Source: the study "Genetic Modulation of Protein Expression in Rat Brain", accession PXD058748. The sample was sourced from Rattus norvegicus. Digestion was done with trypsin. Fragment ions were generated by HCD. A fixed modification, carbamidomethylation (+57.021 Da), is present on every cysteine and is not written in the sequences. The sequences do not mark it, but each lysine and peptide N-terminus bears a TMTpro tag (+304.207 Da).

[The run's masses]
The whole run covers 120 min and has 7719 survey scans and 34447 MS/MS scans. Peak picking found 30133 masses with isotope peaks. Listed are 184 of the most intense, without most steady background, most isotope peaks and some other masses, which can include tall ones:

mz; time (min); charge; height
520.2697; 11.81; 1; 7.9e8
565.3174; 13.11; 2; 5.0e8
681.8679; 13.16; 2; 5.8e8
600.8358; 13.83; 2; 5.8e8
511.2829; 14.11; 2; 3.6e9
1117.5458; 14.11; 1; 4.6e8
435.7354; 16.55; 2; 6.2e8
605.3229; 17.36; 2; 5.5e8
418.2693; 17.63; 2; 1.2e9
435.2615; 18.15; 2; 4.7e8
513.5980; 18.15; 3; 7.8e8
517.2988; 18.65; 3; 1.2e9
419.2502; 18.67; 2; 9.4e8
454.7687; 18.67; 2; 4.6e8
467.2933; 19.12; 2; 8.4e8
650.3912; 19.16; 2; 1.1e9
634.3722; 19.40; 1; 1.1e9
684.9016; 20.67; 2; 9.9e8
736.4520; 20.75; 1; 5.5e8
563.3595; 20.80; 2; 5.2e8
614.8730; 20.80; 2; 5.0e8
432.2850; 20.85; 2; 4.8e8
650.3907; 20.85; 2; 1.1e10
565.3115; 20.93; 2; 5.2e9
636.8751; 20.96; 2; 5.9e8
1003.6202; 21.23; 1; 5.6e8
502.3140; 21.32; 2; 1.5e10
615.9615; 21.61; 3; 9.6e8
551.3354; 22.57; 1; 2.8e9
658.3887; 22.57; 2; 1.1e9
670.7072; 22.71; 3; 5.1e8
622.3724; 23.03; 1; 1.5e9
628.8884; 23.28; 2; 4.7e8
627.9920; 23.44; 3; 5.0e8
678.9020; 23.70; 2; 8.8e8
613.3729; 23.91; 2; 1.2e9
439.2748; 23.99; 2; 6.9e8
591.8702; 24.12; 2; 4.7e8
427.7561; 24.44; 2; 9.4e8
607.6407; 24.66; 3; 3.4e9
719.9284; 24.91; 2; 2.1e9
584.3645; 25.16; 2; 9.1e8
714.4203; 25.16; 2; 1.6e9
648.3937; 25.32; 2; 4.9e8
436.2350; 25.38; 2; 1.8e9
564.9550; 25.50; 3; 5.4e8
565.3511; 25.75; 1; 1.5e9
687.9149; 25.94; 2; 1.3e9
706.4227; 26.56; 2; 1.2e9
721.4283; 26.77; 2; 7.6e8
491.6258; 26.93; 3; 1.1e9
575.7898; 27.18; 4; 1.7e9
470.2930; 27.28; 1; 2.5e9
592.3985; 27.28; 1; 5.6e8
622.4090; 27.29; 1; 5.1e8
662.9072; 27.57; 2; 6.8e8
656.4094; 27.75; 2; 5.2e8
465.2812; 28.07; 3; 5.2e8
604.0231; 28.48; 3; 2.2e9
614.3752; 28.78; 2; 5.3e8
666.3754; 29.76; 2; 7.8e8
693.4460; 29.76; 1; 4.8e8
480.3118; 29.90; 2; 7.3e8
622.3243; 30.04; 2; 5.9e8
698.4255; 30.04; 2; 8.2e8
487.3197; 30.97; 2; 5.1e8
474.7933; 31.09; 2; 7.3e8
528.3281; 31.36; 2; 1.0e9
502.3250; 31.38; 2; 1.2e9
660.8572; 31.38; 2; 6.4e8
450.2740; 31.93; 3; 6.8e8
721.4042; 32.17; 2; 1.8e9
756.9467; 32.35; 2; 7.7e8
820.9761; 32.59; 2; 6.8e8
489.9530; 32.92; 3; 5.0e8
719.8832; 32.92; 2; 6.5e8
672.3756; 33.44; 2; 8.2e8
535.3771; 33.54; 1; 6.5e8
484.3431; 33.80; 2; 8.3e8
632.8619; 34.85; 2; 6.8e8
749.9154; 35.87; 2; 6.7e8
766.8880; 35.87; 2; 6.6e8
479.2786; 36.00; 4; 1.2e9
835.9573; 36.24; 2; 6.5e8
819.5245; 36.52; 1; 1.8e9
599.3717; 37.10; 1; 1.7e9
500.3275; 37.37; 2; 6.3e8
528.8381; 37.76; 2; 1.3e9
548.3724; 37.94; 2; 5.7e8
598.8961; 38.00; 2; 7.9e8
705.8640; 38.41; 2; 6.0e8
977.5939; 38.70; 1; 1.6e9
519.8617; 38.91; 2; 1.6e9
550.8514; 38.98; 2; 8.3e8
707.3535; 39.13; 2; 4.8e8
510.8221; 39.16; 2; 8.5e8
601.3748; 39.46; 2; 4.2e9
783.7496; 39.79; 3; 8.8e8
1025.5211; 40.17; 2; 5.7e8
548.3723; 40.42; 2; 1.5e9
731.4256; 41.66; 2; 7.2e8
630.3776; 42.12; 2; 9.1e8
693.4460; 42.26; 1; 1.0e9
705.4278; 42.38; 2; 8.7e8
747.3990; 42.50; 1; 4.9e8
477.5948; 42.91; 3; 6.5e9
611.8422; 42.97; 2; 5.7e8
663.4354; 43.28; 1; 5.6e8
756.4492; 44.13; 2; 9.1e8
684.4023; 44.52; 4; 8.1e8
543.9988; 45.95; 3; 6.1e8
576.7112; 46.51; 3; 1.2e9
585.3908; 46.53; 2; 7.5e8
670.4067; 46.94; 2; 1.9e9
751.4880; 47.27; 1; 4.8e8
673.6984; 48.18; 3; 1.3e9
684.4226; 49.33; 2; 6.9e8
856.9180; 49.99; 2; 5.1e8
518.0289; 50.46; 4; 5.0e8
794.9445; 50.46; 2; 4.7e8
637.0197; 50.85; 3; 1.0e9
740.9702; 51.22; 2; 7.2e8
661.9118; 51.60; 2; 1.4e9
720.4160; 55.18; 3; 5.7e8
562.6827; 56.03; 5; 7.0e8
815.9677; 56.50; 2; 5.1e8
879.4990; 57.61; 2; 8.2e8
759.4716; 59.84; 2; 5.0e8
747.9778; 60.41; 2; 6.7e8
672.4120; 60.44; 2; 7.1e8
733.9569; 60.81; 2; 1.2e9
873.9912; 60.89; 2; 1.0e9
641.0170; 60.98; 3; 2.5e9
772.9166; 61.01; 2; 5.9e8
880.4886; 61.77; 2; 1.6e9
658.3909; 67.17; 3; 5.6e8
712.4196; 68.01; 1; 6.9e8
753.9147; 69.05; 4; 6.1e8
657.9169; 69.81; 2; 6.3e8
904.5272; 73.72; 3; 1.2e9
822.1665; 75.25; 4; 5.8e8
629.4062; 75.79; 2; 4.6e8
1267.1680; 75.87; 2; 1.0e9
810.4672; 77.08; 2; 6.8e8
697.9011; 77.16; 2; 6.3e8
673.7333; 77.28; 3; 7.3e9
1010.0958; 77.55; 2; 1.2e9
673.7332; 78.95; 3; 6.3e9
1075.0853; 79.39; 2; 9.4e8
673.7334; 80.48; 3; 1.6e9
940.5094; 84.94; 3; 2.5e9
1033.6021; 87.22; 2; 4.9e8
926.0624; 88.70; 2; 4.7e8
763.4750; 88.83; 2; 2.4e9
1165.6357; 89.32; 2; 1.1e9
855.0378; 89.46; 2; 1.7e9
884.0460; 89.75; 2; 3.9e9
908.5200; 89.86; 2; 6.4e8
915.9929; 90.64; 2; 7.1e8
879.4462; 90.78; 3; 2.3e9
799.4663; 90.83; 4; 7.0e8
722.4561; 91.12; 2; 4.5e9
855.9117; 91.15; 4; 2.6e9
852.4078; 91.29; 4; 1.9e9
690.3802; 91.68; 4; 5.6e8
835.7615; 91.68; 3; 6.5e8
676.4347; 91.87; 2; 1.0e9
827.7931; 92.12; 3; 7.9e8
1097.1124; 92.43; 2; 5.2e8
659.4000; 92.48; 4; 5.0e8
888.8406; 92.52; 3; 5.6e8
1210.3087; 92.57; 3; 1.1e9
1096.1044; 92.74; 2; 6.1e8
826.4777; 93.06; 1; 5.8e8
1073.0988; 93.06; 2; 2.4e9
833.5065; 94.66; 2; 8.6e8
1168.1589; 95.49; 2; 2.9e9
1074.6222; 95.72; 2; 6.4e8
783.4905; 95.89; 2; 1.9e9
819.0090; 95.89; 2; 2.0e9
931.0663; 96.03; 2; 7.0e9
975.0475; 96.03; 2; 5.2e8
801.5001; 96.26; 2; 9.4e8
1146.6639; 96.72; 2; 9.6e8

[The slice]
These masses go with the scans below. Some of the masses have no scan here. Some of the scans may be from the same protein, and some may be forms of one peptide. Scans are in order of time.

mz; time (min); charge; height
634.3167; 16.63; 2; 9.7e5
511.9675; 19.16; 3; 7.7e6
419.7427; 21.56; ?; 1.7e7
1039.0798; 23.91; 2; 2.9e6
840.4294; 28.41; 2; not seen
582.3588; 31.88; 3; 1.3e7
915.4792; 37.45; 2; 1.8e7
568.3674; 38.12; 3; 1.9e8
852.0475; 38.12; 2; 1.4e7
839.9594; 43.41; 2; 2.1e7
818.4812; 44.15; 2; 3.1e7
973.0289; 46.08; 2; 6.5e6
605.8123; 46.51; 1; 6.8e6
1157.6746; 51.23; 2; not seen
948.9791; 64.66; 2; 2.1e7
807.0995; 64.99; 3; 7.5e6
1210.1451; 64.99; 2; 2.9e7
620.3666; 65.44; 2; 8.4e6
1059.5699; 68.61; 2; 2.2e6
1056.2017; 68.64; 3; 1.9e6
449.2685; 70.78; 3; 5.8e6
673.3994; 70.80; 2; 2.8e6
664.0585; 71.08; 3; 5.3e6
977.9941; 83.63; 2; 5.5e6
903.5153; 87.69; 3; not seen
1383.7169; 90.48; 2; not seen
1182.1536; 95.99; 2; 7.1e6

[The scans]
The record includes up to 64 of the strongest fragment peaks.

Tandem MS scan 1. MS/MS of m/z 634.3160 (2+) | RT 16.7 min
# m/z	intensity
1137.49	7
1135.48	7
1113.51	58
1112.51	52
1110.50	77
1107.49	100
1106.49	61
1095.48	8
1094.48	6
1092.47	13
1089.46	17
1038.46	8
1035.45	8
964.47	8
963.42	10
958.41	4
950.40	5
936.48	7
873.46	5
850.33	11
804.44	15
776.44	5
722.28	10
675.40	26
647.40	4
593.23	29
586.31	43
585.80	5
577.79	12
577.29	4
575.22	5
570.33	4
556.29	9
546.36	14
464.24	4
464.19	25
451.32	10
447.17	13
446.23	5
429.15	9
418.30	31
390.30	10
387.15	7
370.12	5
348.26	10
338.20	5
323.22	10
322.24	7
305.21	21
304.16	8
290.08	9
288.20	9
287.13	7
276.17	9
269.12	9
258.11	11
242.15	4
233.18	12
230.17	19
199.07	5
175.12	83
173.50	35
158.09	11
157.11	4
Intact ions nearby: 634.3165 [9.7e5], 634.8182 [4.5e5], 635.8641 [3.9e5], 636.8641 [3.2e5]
Proposed sequence: LQEECER 0.99
Protein: Mitotic arrest deficient 1 like 1 (Mad1l1, A0A8I6A596)
Assignments: y1 (175.12) | y2 (304.16) | y3 (464.19) | y4 (593.23) | y5 (722.28) | y6 (850.33) | b1 (418.30) | b2 (546.36) | b3 (675.40) | b4 (804.44) | b5 (964.47) | y1-H2O (157.11) | y1-NH3 (158.09) | y2-NH3 (287.13) | y3-NH3 (447.17) | y4-H2O (575.22) | a1 (390.30) | a3 (647.40) | a4 (776.44) | a5 (936.48) | internal QEE (387.15) | cleaved tag (305.21)

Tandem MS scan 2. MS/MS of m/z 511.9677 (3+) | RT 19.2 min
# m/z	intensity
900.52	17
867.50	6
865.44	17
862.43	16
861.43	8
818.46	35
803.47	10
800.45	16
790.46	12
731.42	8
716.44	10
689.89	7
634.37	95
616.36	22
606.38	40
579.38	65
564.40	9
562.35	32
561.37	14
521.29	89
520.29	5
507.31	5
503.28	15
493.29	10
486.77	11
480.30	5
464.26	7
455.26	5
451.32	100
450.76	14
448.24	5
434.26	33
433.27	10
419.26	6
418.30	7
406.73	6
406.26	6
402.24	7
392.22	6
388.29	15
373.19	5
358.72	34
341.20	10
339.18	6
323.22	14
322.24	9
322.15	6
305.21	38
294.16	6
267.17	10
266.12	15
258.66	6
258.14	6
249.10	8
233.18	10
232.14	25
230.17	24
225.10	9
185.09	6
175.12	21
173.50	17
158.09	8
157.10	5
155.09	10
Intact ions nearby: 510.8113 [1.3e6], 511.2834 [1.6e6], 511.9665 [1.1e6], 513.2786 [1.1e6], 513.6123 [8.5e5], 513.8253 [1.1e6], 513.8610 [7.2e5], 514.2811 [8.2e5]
Proposed sequence: ESLPSHQK 0.99
Protein: NEDD4-binding protein 1 (N4bp1, D3ZT79)
Assignments: y1 (451.32) | y2 (579.38) | y3 (716.44) | y3 2+ (358.72) | y4 (803.47) | y4 2+ (402.24) | y5 (900.52) | y5 2+ (450.76) | y6 2+ (507.31) | b1 (434.26) | b2 (521.29) | b3 (634.37) | b4 (731.42) | b5 (818.46) | y2-H2O (561.37) | y2-NH3 (562.35) | b2-H2O (503.28) | b3-H2O (616.36) | b5-H2O (800.45) | a1 (406.26) | a2 (493.29) | a3 (606.38) | a5 (790.46) | internal PS-CO (157.10) | internal PS (185.09) | internal SH (225.10) | internal HQ (266.12) | internal PSH (322.15) | cleaved tag (305.21)

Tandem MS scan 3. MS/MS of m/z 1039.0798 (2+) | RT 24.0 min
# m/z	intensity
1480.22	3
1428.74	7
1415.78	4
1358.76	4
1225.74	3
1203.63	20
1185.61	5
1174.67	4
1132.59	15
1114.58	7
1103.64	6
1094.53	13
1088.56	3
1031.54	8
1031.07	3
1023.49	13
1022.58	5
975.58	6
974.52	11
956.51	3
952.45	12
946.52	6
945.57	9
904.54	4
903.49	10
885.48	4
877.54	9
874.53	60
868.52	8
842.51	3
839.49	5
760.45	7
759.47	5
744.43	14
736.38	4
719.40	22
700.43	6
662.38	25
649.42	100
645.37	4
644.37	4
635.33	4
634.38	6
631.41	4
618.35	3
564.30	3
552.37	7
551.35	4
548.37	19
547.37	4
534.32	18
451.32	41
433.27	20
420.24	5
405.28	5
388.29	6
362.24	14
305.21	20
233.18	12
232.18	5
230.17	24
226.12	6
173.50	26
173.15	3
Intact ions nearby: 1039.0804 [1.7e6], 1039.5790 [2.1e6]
Proposed sequence: GATQGPSAGTAPQPTK 0.99
Protein: Zinc finger protein 830 (Znf830, Q3MHS2)
Assignments: y1 (451.32) | y2 (552.37) | y3 (649.42) | y5 (874.53) | y6 (945.57) | y8 (1103.64) | y9 (1174.67) | y11 (1358.76) | y12 (1415.78) | b1 (362.24) | b2 (433.27) | b3 (534.32) | b4 (662.38) | b5 (719.40) | b7 (903.49) | b8 (974.52) | b9 (1031.54) | b10 (1132.59) | b11 (1203.63) | b13 (1428.74) | y3-H2O (631.41) | y4-H2O (759.47) | y4-NH3 (760.45) | b4-H2O (644.37) | b7-H2O (885.48) | b8-H2O (956.51) | b10-H2O (1114.58) | b11-H2O (1185.61) | a2 (405.28) | a4 (634.38) | a8 (946.52) | internal PQ (226.12) | cleaved tag (305.21)

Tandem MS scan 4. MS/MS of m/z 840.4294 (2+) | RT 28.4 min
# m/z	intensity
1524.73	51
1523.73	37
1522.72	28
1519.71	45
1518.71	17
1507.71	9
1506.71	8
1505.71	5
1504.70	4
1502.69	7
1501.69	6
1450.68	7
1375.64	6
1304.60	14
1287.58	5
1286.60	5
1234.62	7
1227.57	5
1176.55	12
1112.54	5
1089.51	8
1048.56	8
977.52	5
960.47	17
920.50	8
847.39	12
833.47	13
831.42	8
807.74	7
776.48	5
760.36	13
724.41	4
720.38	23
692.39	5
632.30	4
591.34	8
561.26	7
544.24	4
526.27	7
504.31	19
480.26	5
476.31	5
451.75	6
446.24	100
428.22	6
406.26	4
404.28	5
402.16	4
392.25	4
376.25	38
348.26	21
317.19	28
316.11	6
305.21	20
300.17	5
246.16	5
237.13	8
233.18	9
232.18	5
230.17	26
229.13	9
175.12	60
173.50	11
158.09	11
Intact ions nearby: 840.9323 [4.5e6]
Proposed sequence: AQSELSGAADEAAR 0.99
Protein: ATP synthase F(1) complex subunit delta, mitochondrial (Atp5f1d, P35434)
Assignments: y1 (175.12) | y2 (246.16) | y3 (317.19) | y4 (446.24) | y5 (561.26) | y6 (632.30) | y8 (760.36) | y9 (847.39) | y10 (960.47) | y11 (1089.51) | y12 (1176.55) | y13 (1304.60) | b1 (376.25) | b2 (504.31) | b3 (591.34) | b4 (720.38) | b5 (833.47) | b6 (920.50) | b7 (977.52) | b8 (1048.56) | b10 (1234.62) | y1-NH3 (158.09) | y2-NH3 (229.13) | y3-NH3 (300.17) | y4-H2O (428.22) | y5-NH3 (544.24) | y13-H2O (1286.60) | y13-NH3 (1287.58) | a1 (348.26) | a2 (476.31) | a4 (692.39) | prec-H2O 2+ (831.42) | internal ADE (316.11) | cleaved tag (305.21)

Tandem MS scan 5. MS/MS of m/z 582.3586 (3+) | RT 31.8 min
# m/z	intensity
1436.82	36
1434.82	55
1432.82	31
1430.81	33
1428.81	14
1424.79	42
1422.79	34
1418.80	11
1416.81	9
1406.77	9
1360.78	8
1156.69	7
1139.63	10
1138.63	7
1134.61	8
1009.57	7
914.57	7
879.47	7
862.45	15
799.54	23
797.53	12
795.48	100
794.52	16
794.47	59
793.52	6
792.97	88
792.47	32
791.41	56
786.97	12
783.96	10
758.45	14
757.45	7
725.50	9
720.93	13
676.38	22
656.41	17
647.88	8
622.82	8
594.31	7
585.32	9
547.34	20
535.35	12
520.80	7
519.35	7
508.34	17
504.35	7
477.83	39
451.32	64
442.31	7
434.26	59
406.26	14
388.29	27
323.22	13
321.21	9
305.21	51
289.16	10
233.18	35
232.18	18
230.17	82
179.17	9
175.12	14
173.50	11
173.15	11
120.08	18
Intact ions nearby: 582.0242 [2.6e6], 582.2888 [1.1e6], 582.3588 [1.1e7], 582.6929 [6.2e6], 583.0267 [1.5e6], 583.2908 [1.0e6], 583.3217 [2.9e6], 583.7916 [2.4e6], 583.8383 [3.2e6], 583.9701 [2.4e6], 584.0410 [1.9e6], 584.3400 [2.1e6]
Proposed sequence: ELEDAKK 0.99
Protein: Protein diaphanous homolog 1 (Diaph1, F1M775)
Assignments: y1 (451.32) | y2 2+ (442.31) | y3 2+ (477.83) | y4 2+ (535.35) | y6 2+ (656.41) | b1 (434.26) | b2 (547.34) | b3 (676.38) | b4 (791.41) | b5 (862.45) | b6 2+ (647.88) | a1 (406.26) | a2 (519.35) | cleaved tag (305.21)

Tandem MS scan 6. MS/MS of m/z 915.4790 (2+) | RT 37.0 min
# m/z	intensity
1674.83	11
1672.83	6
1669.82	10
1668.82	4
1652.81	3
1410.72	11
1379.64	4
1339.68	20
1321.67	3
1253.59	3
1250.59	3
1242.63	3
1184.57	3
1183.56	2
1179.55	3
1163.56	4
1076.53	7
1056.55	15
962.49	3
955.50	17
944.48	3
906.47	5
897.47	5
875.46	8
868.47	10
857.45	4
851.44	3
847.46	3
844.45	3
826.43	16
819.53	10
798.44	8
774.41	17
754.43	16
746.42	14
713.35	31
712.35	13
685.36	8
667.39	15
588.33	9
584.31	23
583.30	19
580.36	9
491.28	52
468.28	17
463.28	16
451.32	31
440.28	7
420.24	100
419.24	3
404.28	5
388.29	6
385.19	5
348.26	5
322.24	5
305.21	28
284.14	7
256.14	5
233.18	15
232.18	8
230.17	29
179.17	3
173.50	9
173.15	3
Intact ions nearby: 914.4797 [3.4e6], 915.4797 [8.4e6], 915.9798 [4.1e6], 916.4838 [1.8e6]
Proposed sequence: DAPWTSNSSEK 0.99
Protein: Vigilin (Hdlbp, Q9Z1A6)
Assignments: y1 (451.32) | y2 (580.36) | y3 (667.39) | y4 (754.43) | y5 (868.47) | y6 (955.50) | y7 (1056.55) | y8 (1242.63) | y9 (1339.68) | y10 (1410.72) | b1 (420.24) | b2 (491.28) | b3 (588.33) | b4 (774.41) | b5 (875.46) | b6 (962.49) | b7 (1076.53) | b8 (1163.56) | b9 (1250.59) | b10 (1379.64) | y5-NH3 (851.44) | y9-H2O (1321.67) | b5-H2O (857.45) | b6-H2O (944.48) | a2 (463.28) | a4 (746.42) | a5 (847.46) | prec-H2O 2+ (906.47) | internal PW-CO (256.14) | internal PW (284.14) | internal PWT (385.19) | cleaved tag (305.21)

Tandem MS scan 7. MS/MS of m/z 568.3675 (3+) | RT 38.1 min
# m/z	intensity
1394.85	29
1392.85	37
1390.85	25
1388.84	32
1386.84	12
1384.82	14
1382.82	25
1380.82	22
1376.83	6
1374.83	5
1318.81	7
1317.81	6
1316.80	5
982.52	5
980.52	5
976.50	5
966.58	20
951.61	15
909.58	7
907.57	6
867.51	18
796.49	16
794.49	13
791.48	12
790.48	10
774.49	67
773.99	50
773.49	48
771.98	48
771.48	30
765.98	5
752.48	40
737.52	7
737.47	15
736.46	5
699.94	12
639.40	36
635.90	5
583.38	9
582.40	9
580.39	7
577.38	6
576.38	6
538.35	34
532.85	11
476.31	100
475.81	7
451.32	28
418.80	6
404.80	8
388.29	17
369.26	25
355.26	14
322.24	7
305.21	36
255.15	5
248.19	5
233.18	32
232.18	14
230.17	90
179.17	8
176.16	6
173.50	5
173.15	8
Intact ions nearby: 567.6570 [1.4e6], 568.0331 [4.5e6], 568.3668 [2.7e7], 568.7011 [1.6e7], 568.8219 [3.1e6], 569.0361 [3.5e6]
Proposed sequence: KVDITSK 0.99
Protein: Endophilin-A2 (Sh3gl1, O35964)
Assignments: y1 (451.32) | y2 (538.35) | y3 (639.40) | y4 (752.48) | y5 (867.51) | y6 (966.58) | b1 (737.52) | b1 2+ (369.26) | b2 2+ (418.80) | b3 (951.61) | b3 2+ (476.31) | b4 2+ (532.85) | b5 2+ (583.38) | cleaved tag (305.21)

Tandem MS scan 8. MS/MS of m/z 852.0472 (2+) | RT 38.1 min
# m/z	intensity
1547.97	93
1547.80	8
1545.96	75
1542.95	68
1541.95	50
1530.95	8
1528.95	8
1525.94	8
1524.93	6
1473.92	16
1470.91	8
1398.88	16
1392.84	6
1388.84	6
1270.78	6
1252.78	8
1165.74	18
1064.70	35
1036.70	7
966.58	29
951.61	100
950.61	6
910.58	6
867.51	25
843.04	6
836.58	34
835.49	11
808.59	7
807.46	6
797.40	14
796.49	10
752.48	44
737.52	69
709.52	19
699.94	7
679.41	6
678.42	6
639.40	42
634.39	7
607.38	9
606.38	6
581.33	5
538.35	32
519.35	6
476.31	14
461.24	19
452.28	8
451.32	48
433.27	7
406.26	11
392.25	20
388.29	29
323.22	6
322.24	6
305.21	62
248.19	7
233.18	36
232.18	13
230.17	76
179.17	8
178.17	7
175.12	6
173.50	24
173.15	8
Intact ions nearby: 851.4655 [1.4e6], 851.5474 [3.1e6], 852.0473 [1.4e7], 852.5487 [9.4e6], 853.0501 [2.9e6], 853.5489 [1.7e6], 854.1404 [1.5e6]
The same neutral mass as scan 7, at another charge and at about the same time. Shared peaks include that scan's b1, b3, y1, y2, y3, y4, y5 and y6.
Proposed sequence: KVDITSK 0.99
Protein: Endophilin-A2 (Sh3gl1, O35964)
Assignments: y1 (451.32) | y2 (538.35) | y3 (639.40) | y4 (752.48) | y5 (867.51) | y6 (966.58) | b1 (737.52) | b2 (836.58) | b3 (951.61) | b4 (1064.70) | b5 (1165.74) | b6 (1252.78) | a1 (709.52) | a2 (808.59) | a4 (1036.70) | prec-H2O 2+ (843.04) | cleaved tag (305.21)

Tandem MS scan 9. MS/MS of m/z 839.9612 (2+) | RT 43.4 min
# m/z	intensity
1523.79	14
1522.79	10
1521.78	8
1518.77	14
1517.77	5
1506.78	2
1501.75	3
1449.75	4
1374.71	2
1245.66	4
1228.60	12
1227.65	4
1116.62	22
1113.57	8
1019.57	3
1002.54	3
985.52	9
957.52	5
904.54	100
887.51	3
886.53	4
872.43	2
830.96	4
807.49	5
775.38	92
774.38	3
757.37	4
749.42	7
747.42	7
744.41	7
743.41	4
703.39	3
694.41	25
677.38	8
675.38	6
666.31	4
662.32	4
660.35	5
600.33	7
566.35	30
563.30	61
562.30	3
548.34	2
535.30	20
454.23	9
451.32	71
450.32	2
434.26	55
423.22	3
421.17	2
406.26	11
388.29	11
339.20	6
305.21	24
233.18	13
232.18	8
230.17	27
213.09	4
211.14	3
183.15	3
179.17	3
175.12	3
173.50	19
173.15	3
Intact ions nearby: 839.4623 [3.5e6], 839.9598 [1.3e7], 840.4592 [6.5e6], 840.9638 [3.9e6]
Proposed sequence: EEPDPLQDK 0.99
Protein: Protein FAM210A (Fam210a, Q5XIJ4)
Assignments: y1 (451.32) | y2 (566.35) | y3 (694.41) | y4 (807.49) | y5 (904.54) | y6 (1019.57) | y7 (1116.62) | y8 (1245.66) | b1 (434.26) | b2 (563.30) | b3 (660.35) | b4 (775.38) | b5 (872.43) | b6 (985.52) | b7 (1113.57) | b8 (1228.60) | y2-H2O (548.34) | y3-NH3 (677.38) | y5-H2O (886.53) | y5-NH3 (887.51) | y6-NH3 (1002.54) | y8-H2O (1227.65) | b4-H2O (757.37) | a1 (406.26) | a2 (535.30) | a6 (957.52) | prec-H2O 2+ (830.96) | internal PL-CO (183.15) | internal PL (211.14) | internal PD (213.09) | internal PLQ (339.20) | internal PDPL (423.22) | internal DPLQ (454.23) | internal PDPLQD (666.31) | cleaved tag (305.21)

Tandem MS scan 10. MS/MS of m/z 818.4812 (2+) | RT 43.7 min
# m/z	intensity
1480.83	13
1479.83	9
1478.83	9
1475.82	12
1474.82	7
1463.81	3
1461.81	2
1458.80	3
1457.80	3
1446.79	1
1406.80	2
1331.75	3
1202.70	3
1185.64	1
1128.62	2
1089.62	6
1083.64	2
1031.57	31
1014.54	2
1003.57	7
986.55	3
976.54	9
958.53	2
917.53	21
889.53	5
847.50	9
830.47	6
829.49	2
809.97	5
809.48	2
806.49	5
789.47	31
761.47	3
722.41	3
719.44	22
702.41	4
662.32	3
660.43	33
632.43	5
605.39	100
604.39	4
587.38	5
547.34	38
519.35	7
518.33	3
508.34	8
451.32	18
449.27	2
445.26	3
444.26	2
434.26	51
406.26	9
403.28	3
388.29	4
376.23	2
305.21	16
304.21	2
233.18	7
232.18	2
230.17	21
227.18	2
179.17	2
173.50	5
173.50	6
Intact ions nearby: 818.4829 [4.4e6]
Proposed sequence: ELLEQNPGK 0.99
Protein: TBC1 domain family, member 10b (Predicted) (Tbc1d10b, A6I9M3)
Assignments: y1 (451.32) | y2 (508.34) | y3 (605.39) | y4 (719.44) | y5 (847.50) | y6 (976.54) | y7 (1089.62) | y8 (1202.70) | b1 (434.26) | b2 (547.34) | b3 (660.43) | b4 (789.47) | b5 (917.53) | b6 (1031.57) | b7 (1128.62) | b8 (1185.64) | y3-H2O (587.38) | y4-NH3 (702.41) | y5-NH3 (830.47) | y6-H2O (958.53) | b6-NH3 (1014.54) | a1 (406.26) | a2 (519.35) | a3 (632.43) | a4 (761.47) | a5 (889.53) | a6 (1003.57) | prec-H2O 2+ (809.48) | prec-NH3 2+ (809.97) | internal LL (227.18) | cleaved tag (305.21)

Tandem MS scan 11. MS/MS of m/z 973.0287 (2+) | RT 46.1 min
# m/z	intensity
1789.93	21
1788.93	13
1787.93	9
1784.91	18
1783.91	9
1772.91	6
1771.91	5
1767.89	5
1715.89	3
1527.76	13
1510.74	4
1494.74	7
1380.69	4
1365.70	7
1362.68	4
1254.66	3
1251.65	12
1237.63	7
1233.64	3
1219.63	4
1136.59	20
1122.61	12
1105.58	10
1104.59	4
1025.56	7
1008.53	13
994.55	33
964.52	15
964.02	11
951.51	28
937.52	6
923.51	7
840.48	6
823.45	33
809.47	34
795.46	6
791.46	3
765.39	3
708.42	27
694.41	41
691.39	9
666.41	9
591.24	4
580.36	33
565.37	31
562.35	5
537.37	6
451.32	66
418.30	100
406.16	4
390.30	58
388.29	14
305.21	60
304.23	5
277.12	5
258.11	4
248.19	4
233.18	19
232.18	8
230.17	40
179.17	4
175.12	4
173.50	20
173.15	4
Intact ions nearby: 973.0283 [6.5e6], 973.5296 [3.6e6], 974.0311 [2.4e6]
Proposed sequence: IFEEQGQTQEK 0.99
Protein: Phosphatidylinositol 3-kinase regulatory subunit beta (Pik3r2, Q63788)
Assignments: y1 (451.32) | y2 (580.36) | y3 (708.42) | y4 (809.47) | y5 (937.52) | y6 (994.55) | y7 (1122.61) | y8 (1251.65) | y9 (1380.69) | y10 (1527.76) | b1 (418.30) | b2 (565.37) | b3 (694.41) | b4 (823.45) | b5 (951.51) | b6 (1008.53) | b7 (1136.59) | b8 (1237.63) | b9 (1365.70) | b10 (1494.74) | y2-H2O (562.35) | y3-NH3 (691.39) | y4-H2O (791.46) | y7-H2O (1104.59) | y7-NH3 (1105.58) | y8-H2O (1233.64) | y9-H2O (1362.68) | y10-NH3 (1510.74) | b8-H2O (1219.63) | a1 (390.30) | a2 (537.37) | a3 (666.41) | a4 (795.46) | a5 (923.51) | prec-H2O 2+ (964.02) | prec-NH3 2+ (964.52) | internal EQ (258.11) | internal FE (277.12) | internal FEE (406.16) | cleaved tag (305.21)

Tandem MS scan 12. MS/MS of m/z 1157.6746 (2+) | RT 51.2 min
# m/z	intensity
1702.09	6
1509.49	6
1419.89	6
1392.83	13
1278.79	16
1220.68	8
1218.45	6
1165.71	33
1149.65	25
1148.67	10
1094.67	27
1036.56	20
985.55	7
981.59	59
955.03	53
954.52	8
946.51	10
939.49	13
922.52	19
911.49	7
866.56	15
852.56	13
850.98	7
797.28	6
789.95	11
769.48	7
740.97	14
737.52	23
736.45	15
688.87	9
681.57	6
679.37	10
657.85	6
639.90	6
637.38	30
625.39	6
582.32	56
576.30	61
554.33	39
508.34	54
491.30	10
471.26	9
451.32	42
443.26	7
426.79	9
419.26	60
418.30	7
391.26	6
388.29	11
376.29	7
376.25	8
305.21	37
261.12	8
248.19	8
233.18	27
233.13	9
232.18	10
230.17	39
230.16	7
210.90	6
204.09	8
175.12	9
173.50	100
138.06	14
Proposed sequence: KEDIAINGEVEGK 0.99
Protein: Neurofilament medium polypeptide (Nefm, P12839)
Assignments: y1 (451.32) | y2 (508.34) | y3 (637.38) | y4 (736.45) | y6 (922.52) | y7 (1036.56) | y8 (1149.65) | y9 (1220.68) | b1 (737.52) | b2 (866.56) | b3 (981.59) | b4 (1094.67) | b5 (1165.71) | b6 (1278.79) | b6 2+ (639.90) | b7 (1392.83) | b9 2+ (789.95) | prec-H2O 2+ (1148.67) | cleaved tag (305.21)

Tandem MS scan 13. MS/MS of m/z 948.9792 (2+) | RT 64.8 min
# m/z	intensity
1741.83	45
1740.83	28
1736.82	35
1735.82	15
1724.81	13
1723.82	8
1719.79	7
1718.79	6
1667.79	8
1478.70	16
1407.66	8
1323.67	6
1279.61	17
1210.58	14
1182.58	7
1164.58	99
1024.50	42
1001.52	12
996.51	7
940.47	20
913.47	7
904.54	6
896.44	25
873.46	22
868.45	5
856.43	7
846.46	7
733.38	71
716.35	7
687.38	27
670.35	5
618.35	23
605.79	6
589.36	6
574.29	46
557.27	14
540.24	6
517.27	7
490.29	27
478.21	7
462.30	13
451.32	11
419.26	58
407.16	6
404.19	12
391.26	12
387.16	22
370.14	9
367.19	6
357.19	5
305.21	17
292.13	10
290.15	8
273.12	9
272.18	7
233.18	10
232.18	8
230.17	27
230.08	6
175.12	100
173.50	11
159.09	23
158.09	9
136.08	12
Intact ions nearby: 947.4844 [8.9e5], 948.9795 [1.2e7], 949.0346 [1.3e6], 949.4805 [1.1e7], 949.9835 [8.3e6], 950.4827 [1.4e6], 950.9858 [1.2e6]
Proposed sequence: NAQDYQWIGLNDR 0.99
Protein: Aggrecan core protein (Acan, P07897)
Assignments: y1 (175.12) | y2 (290.15) | y3 (404.19) | y4 (517.27) | y5 (574.29) | y6 (687.38) | y7 (873.46) | y8 (1001.52) | y9 (1164.58) | y10 (1279.61) | y11 (1407.66) | y12 (1478.70) | b1 (419.26) | b2 (490.29) | b3 (618.35) | b4 (733.38) | b5 (896.44) | b6 (1024.50) | b7 (1210.58) | b8 (1323.67) | y1-NH3 (158.09) | y2-NH3 (273.12) | y3-NH3 (387.16) | y5-NH3 (557.27) | y6-NH3 (670.35) | y7-NH3 (856.43) | b4-NH3 (716.35) | a1 (391.26) | a2 (462.30) | a5 (868.45) | a6 (996.51) | a7 (1182.58) | prec-NH3 2+ (940.47) | internal ND (230.08) | internal YQ (292.13) | internal WIG (357.19) | internal QDY (407.16) | internal YQW (478.21) | Imm-Y (136.08) | Imm-W (159.09) | cleaved tag (305.21)

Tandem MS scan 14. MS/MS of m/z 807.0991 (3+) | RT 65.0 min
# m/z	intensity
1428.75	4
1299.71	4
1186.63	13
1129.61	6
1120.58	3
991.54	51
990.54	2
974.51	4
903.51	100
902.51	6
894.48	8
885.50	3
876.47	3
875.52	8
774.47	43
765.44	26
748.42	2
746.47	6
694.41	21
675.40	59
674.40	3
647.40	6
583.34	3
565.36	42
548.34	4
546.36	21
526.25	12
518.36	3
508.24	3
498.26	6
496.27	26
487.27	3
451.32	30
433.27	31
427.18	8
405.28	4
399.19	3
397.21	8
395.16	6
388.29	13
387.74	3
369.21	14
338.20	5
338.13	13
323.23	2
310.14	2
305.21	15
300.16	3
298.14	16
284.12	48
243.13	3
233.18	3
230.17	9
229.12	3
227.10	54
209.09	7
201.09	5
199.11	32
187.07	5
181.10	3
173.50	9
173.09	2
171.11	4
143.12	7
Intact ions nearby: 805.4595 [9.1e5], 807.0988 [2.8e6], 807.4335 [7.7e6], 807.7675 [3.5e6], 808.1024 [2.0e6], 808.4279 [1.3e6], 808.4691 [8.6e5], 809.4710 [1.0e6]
Proposed sequence: QLEVEPEGLEPEAENK 0.99
Protein: Lon protease homolog, mitochondrial (Lonp1, Q924S5)
Assignments: y1 (451.32) | y2 (565.36) | y3 (694.41) | y4 (765.44) | y5 (894.48) | y6 (991.54) | y6 2+ (496.27) | y7 (1120.58) | b1 (433.27) | b2 (546.36) | b3 (675.40) | b4 (774.47) | b5 (903.51) | b7 (1129.61) | b8 (1186.63) | b9 (1299.71) | b10 (1428.75) | y2-NH3 (548.34) | y4-NH3 (748.42) | y5-H2O (876.47) | y6-NH3 (974.51) | y6-H2O 2+ (487.27) | b5-H2O (885.50) | a1 (405.28) | a2 (518.36) | a3 (647.40) | a4 (746.47) | a5 (875.52) | internal GL-CO (143.12) | internal GL (171.11) | internal EA-CO (173.09) | internal EG (187.07) | internal EP-CO (199.11) | internal EA (201.09) | internal EP-H2O (209.09) | internal EP (227.10) | internal EV (229.12) | internal LE (243.13) | internal PEG (284.12) | internal PEA (298.14) | internal EGL (300.16) | internal PEGL (397.21) | internal EPEA (427.18) | internal PEGLE (526.25) | cleaved tag (305.21)

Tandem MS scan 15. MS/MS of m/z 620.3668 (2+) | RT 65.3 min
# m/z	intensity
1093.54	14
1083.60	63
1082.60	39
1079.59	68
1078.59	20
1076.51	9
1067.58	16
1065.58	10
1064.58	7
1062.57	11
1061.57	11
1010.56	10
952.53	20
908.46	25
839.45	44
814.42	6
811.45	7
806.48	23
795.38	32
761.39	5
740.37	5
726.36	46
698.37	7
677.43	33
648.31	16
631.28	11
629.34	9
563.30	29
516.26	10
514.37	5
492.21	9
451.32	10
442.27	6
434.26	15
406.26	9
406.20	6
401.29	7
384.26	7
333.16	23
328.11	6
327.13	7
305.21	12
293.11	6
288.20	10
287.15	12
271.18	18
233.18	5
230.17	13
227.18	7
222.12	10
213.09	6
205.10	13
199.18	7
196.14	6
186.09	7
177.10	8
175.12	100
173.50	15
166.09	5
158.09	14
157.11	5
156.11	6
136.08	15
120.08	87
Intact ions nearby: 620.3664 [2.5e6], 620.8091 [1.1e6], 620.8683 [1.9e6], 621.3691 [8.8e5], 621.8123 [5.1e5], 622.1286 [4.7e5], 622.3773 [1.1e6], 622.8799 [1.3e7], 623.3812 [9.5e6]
Proposed sequence: EEYLLLR 0.99
Protein: IQ motif containing GTPase activating protein 1 (Iqgap1, A0A8I6AJK7)
Assignments: y1 (175.12) | y2 (288.20) | y3 (401.29) | y4 (514.37) | y5 (677.43) | y6 (806.48) | b1 (434.26) | b2 (563.30) | b3 (726.36) | b4 (839.45) | b5 (952.53) | y1-H2O (157.11) | y1-NH3 (158.09) | y2-NH3 (271.18) | y3-NH3 (384.26) | a1 (406.26) | a3 (698.37) | a4 (811.45) | internal EYL (406.20) | Imm-Y (136.08) | cleaved tag (305.21)

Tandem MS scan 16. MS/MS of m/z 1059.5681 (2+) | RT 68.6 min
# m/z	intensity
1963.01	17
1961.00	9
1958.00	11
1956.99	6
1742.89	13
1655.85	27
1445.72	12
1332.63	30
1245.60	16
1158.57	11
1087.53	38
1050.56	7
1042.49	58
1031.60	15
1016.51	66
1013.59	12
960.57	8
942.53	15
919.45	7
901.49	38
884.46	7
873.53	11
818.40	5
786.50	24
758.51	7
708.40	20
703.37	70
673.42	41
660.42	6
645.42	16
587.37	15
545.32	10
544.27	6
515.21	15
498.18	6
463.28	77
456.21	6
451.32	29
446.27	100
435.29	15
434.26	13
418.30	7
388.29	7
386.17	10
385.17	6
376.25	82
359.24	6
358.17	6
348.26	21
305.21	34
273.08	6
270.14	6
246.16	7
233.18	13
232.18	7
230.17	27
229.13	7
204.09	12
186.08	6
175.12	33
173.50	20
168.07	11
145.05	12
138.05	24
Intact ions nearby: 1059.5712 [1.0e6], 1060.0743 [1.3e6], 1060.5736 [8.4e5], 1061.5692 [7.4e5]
Proposed sequence: ASPLLSSAPATDAADSIAR 0.99
Protein: Leucine rich repeats and calponin homology domain containing 3 (Lrch3, D3ZWD1)
Assignments: y1 (175.12) | y2 (246.16) | y3 (359.24) | y4 (446.27) | y7 (703.37) | y8 (818.40) | y9 (919.45) | y11 (1087.53) | y11 2+ (544.27) | y12 (1158.57) | y13 (1245.60) | y14 (1332.63) | y15 (1445.72) | y17 (1655.85) | y18 (1742.89) | b1 (376.25) | b2 (463.28) | b4 (673.42) | b5 (786.50) | b6 (873.53) | b7 (960.57) | b8 (1031.60) | y2-NH3 (229.13) | b8-H2O (1013.59) | a1 (348.26) | a2 (435.29) | a4 (645.42) | a5 (758.51) | prec-H2O 2+ (1050.56) | internal PAT (270.14) | internal PATD (385.17) | internal PATDA (456.21) | cleaved tag (305.21)

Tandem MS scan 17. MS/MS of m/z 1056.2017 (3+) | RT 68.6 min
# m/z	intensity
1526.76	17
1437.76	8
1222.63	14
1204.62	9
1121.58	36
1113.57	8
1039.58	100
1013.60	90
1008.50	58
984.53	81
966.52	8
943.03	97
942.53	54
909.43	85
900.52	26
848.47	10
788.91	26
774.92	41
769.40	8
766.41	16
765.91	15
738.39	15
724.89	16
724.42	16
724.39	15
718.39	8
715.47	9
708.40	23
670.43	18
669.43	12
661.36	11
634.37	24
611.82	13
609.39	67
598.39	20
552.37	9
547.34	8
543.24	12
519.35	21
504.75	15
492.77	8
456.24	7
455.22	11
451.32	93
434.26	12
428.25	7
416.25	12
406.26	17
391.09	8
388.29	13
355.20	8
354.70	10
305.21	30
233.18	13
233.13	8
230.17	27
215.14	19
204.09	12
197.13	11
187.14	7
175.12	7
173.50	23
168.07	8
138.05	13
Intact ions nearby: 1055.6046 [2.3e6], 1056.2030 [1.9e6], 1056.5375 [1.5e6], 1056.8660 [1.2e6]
Proposed sequence: TIDCDVITLM[+15.9949]GTPSGTAEPYDGTK 0.99
Protein: BSD domain containing 1 (Bsdc1, A0A8I6AS17)
Assignments: y1 (451.32) | y2 (552.37) | y3 (609.39) | y4 (724.42) | y6 (984.53) | y6 2+ (492.77) | y7 (1113.57) | y12 (1526.76) | b1 (406.26) | b2 (519.35) | b3 (634.37) | b5 (909.43) | b6 (1008.50) | b7 (1121.58) | b8 (1222.63) | y6-H2O (966.52) | b8-H2O (1204.62) | internal DCD (391.09) | internal PSGTAE (543.24) | cleaved tag (305.21)

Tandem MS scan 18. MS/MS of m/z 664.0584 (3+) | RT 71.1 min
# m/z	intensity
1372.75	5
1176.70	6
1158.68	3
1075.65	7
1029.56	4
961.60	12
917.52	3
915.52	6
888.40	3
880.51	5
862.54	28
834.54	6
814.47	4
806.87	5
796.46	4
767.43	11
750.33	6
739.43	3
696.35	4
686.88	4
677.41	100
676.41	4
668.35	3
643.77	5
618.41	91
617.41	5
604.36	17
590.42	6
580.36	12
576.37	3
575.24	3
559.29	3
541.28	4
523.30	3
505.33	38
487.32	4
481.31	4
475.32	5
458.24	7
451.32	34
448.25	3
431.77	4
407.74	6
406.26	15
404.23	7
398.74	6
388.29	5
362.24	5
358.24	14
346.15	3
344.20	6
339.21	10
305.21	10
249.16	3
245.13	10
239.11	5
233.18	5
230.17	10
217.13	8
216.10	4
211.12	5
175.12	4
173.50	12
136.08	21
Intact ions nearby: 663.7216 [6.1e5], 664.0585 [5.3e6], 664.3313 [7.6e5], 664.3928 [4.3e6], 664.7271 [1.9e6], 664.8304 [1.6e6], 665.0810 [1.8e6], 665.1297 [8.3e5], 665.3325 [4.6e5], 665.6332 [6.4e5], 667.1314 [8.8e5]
Proposed sequence: TVLPFVNTHPEK 0.99
Protein: Integrin beta (Itgb2, A0A9K3Y824)
Assignments: y1 (451.32) | y2 (580.36) | y3 (677.41) | y3 2+ (339.21) | y4 (814.47) | y4 2+ (407.74) | y5 (915.52) | y6 (1029.56) | y9 (1372.75) | y9 2+ (686.88) | b1 (406.26) | b2 (505.33) | b3 (618.41) | b5 (862.54) | b6 (961.60) | b7 (1075.65) | b8 (1176.70) | y4-H2O (796.46) | y4-H2O 2+ (398.74) | b2-H2O (487.32) | b8-H2O (1158.68) | a3 (590.42) | a5 (834.54) | internal TH-CO (211.12) | internal NT (216.10) | internal PF-CO (217.13) | internal TH (239.11) | internal PF (245.13) | internal PFV (344.20) | internal PFVN (458.24) | internal PFVNT (559.29) | internal PFVNTH (696.35) | cleaved tag (305.21)

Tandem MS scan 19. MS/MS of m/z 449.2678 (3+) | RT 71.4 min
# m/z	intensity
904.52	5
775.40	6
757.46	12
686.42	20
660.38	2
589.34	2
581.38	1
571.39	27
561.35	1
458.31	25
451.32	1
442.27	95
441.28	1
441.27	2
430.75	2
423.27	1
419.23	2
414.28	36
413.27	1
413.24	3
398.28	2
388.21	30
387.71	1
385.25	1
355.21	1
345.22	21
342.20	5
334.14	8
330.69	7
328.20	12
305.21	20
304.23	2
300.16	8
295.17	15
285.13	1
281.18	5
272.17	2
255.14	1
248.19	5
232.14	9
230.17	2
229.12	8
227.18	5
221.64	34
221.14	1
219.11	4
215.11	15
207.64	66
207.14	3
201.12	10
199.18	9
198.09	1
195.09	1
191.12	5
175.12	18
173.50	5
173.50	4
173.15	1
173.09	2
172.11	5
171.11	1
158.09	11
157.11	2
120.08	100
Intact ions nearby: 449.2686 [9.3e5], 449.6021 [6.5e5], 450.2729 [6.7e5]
Proposed sequence: HFADIILGR 0.99
Protein: ADP-ribosyl cyclase/cyclic ADP-ribose hydrolase 1 (Cd38, Q64244)
Assignments: y1 (175.12) | y2 (232.14) | y3 (345.22) | y4 (458.31) | y5 (571.39) | y6 (686.42) | y7 (757.46) | y8 (904.52) | b1 (442.27) | b1 2+ (221.64) | b2 (589.34) | b2 2+ (295.17) | b3 (660.38) | b3 2+ (330.69) | b4 (775.40) | b4 2+ (388.21) | y1-H2O (157.11) | y1-NH3 (158.09) | y2-NH3 (215.11) | y3-NH3 (328.20) | y4-NH3 (441.28) | a1 (414.28) | a2 (561.35) | internal LG (171.11) | internal FA-CO (191.12) | internal II-CO (199.18) | internal DI-CO (201.12) | internal FA (219.11) | internal II (227.18) | internal DI (229.12) | internal ADI (300.16) | internal FAD (334.14) | internal DII (342.20) | internal ADII (413.24) | Imm-F (120.08) | cleaved tag (305.21)

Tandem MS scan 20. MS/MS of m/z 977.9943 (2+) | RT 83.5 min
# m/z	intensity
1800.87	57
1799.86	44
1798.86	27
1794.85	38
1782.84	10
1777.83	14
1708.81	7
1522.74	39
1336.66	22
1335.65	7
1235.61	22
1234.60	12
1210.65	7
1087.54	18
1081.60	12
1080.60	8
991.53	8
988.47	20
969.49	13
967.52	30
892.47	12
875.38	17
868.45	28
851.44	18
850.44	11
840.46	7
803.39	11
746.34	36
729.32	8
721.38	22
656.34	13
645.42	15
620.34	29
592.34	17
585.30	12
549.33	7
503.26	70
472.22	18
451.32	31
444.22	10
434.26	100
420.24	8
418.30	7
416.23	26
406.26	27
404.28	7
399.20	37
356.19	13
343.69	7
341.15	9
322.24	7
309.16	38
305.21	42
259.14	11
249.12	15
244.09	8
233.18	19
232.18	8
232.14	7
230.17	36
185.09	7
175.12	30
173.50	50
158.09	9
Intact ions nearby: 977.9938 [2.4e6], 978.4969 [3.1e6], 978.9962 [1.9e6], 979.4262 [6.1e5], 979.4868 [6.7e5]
Proposed sequence: EWTFVIENESPSGR 0.99
Protein: EH domain binding protein 1 (Ehbp1, F1LVX2)
Assignments: y1 (175.12) | y2 (232.14) | y4 (416.23) | y5 (503.26) | y7 (746.34) | y8 (875.38) | y9 (988.47) | y10 (1087.54) | y11 (1234.60) | y12 (1335.65) | b1 (434.26) | b2 (620.34) | b3 (721.38) | b4 (868.45) | b5 (967.52) | b6 (1080.60) | y1-NH3 (158.09) | y4-NH3 (399.20) | y7-NH3 (729.32) | b4-H2O (850.44) | b10-NH3 (1522.74) | a1 (406.26) | a2 (592.34) | a4 (840.46) | internal SP (185.09) | internal EN (244.09) | internal TF (249.12) | cleaved tag (305.21)

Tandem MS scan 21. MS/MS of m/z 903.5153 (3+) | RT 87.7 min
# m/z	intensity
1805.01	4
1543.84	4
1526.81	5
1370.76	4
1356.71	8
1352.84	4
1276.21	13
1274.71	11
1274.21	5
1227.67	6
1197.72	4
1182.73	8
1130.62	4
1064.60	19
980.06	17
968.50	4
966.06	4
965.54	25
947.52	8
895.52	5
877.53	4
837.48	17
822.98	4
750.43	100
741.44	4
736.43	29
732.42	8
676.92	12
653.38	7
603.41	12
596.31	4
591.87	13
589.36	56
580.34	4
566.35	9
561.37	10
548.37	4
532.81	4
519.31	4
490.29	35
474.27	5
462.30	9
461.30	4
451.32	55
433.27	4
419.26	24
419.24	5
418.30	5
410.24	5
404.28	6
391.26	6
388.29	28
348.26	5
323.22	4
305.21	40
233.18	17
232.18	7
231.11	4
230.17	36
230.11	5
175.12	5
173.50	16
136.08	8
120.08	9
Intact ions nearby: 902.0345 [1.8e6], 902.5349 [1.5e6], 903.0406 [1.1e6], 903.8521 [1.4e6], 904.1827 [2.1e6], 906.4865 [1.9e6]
Proposed sequence: NAVFTQVYEGLKPSDK 0.99
Protein: E3 ubiquitin-protein ligase HECTD3 (Hectd3, F1LVZ9)
Assignments: y1 (451.32) | y2 (566.35) | y3 (653.38) | y4 (750.43) | y5 (1182.73) | y5 2+ (591.87) | y7 (1352.84) | y7 2+ (676.92) | y8 2+ (741.44) | y9 2+ (822.98) | b1 (419.26) | b2 (490.29) | b3 (589.36) | b4 (736.43) | b5 (837.48) | b6 (965.54) | b7 (1064.60) | b8 (1227.67) | b9 (1356.71) | b11 (1526.81) | b12 2+ (980.06) | y4-H2O (732.42) | b6-H2O (947.52) | a1 (391.26) | a2 (462.30) | a3 (561.37) | internal TQ (230.11) | internal GLK (603.41) | Imm-F (120.08) | Imm-Y (136.08) | cleaved tag (305.21)

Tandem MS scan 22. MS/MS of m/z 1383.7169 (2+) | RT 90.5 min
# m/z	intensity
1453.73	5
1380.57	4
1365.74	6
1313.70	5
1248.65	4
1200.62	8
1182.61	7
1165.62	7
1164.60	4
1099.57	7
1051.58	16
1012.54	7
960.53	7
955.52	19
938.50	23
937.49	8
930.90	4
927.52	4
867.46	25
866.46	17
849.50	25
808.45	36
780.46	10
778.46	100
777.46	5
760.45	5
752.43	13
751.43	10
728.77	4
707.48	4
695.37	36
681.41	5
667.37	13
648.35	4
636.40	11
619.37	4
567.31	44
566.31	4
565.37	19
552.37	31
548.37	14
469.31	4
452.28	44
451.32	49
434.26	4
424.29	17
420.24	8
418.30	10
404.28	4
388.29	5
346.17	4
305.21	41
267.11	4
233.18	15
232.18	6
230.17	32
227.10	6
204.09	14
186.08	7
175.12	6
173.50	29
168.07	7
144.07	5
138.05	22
Proposed sequence: FDQLFGSTITSCQQAPETK 0.99
Protein: Teneurin transmembrane protein 4 (Tenm4, A0ABK0LJN5)
Assignments: y1 (451.32) | y2 (552.37) | y3 (681.41) | y4 (778.46) | y5 (849.50) | y10 (1453.73) | b1 (452.28) | b2 (567.31) | b3 (695.37) | b4 (808.45) | b5 (955.52) | b6 (1012.54) | b7 (1099.57) | b8 (1200.62) | b9 (1313.70) | y4-H2O (760.45) | y6-NH3 (960.53) | b5-NH3 (938.50) | b8-H2O (1182.61) | a1 (424.29) | a3 (667.37) | a4 (780.46) | a5 (927.52) | internal PE (227.10) | cleaved tag (305.21)

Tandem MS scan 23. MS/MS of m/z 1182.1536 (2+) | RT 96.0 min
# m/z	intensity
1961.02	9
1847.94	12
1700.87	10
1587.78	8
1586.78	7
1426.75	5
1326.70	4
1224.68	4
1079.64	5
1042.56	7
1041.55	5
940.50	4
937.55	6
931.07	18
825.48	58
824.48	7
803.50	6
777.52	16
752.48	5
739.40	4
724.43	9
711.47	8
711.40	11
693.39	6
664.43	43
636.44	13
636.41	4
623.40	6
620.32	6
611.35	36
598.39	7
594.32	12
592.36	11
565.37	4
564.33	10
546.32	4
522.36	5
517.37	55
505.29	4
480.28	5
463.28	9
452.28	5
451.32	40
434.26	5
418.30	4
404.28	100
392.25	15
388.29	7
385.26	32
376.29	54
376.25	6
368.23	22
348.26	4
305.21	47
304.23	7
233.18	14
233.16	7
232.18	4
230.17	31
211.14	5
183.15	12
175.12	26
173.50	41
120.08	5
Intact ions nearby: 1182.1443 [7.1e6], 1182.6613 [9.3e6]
Proposed sequence: VLFICTANVTDTIPEPLR 0.99
Protein: Lon protease homolog, mitochondrial (Lonp1, Q924S5)
Assignments: y1 (175.12) | y3 (385.26) | y5 (611.35) | y6 (724.43) | y7 (825.48) | y8 (940.50) | y9 (1041.55) | y13 (1426.75) | y14 (1586.78) | b1 (404.28) | b2 (517.37) | b3 (664.43) | b4 (777.52) | b5 (937.55) | y3-NH3 (368.23) | y5-NH3 (594.32) | b15-H2O (1961.02) | a1 (376.29) | a3 (636.44) | internal IP-CO (183.15) | internal IP (211.14) | Imm-F (120.08) | cleaved tag (305.21) | y14 iso1 (1587.78)

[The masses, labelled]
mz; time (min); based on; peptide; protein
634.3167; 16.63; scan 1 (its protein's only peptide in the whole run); LQEECER; Mad1l1 (rests on one peptide)
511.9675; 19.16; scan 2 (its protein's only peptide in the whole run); ESLPSHQK; N4bp1 (rests on one peptide)
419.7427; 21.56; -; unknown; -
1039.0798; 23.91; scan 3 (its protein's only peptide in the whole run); GATQGPSAGTAPQPTK; Znf830 (rests on one peptide)
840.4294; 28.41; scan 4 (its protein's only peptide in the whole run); AQSELSGAADEAAR; Atp5f1d (rests on one peptide)
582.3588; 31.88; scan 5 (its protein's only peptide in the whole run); ELEDAKK; Diaph1 (rests on one peptide)
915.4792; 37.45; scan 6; DAPWTSNSSEK; Hdlbp
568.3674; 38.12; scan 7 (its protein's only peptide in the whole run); KVDITSK; Sh3gl1 (rests on one peptide)
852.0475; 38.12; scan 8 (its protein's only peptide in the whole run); KVDITSK; Sh3gl1 (rests on one peptide)
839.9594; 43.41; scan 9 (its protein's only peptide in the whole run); EEPDPLQDK; Fam210a (rests on one peptide)
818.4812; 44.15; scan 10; ELLEQNPGK; Tbc1d10b
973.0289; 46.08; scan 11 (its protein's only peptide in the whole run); IFEEQGQTQEK; Pik3r2 (rests on one peptide)
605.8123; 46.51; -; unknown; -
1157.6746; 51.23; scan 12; KEDIAINGEVEGK; Nefm
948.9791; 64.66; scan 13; NAQDYQWIGLNDR; Acan
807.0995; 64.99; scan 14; QLEVEPEGLEPEAENK; Lonp1
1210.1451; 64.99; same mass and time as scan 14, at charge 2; QLEVEPEGLEPEAENK; Lonp1
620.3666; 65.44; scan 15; EEYLLLR; Iqgap1
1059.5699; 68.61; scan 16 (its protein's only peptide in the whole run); ASPLLSSAPATDAADSIAR; Lrch3 (rests on one peptide)
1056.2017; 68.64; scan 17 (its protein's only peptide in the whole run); TIDCDVITLM[+15.9949]GTPSGTAEPYDGTK; Bsdc1 (rests on one peptide)
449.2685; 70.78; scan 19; HFADIILGR; Cd38
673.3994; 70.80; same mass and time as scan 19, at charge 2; HFADIILGR; Cd38
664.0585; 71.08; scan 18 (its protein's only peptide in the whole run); TVLPFVNTHPEK; Itgb2 (rests on one peptide)
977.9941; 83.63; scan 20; EWTFVIENESPSGR; Ehbp1
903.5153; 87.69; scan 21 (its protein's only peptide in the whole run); NAVFTQVYEGLKPSDK; Hectd3 (rests on one peptide)
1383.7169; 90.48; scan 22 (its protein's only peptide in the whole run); FDQLFGSTITSCQQAPETK; Tenm4 (rests on one peptide)
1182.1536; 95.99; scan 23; VLFICTANVTDTIPEPLR; Lonp1

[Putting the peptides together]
- Scans 14 and 23: 2 peptides of Lon protease homolog, mitochondrial (Lonp1, Q924S5). These scans cover residues 207-222 and 623-640 of its 950 residues.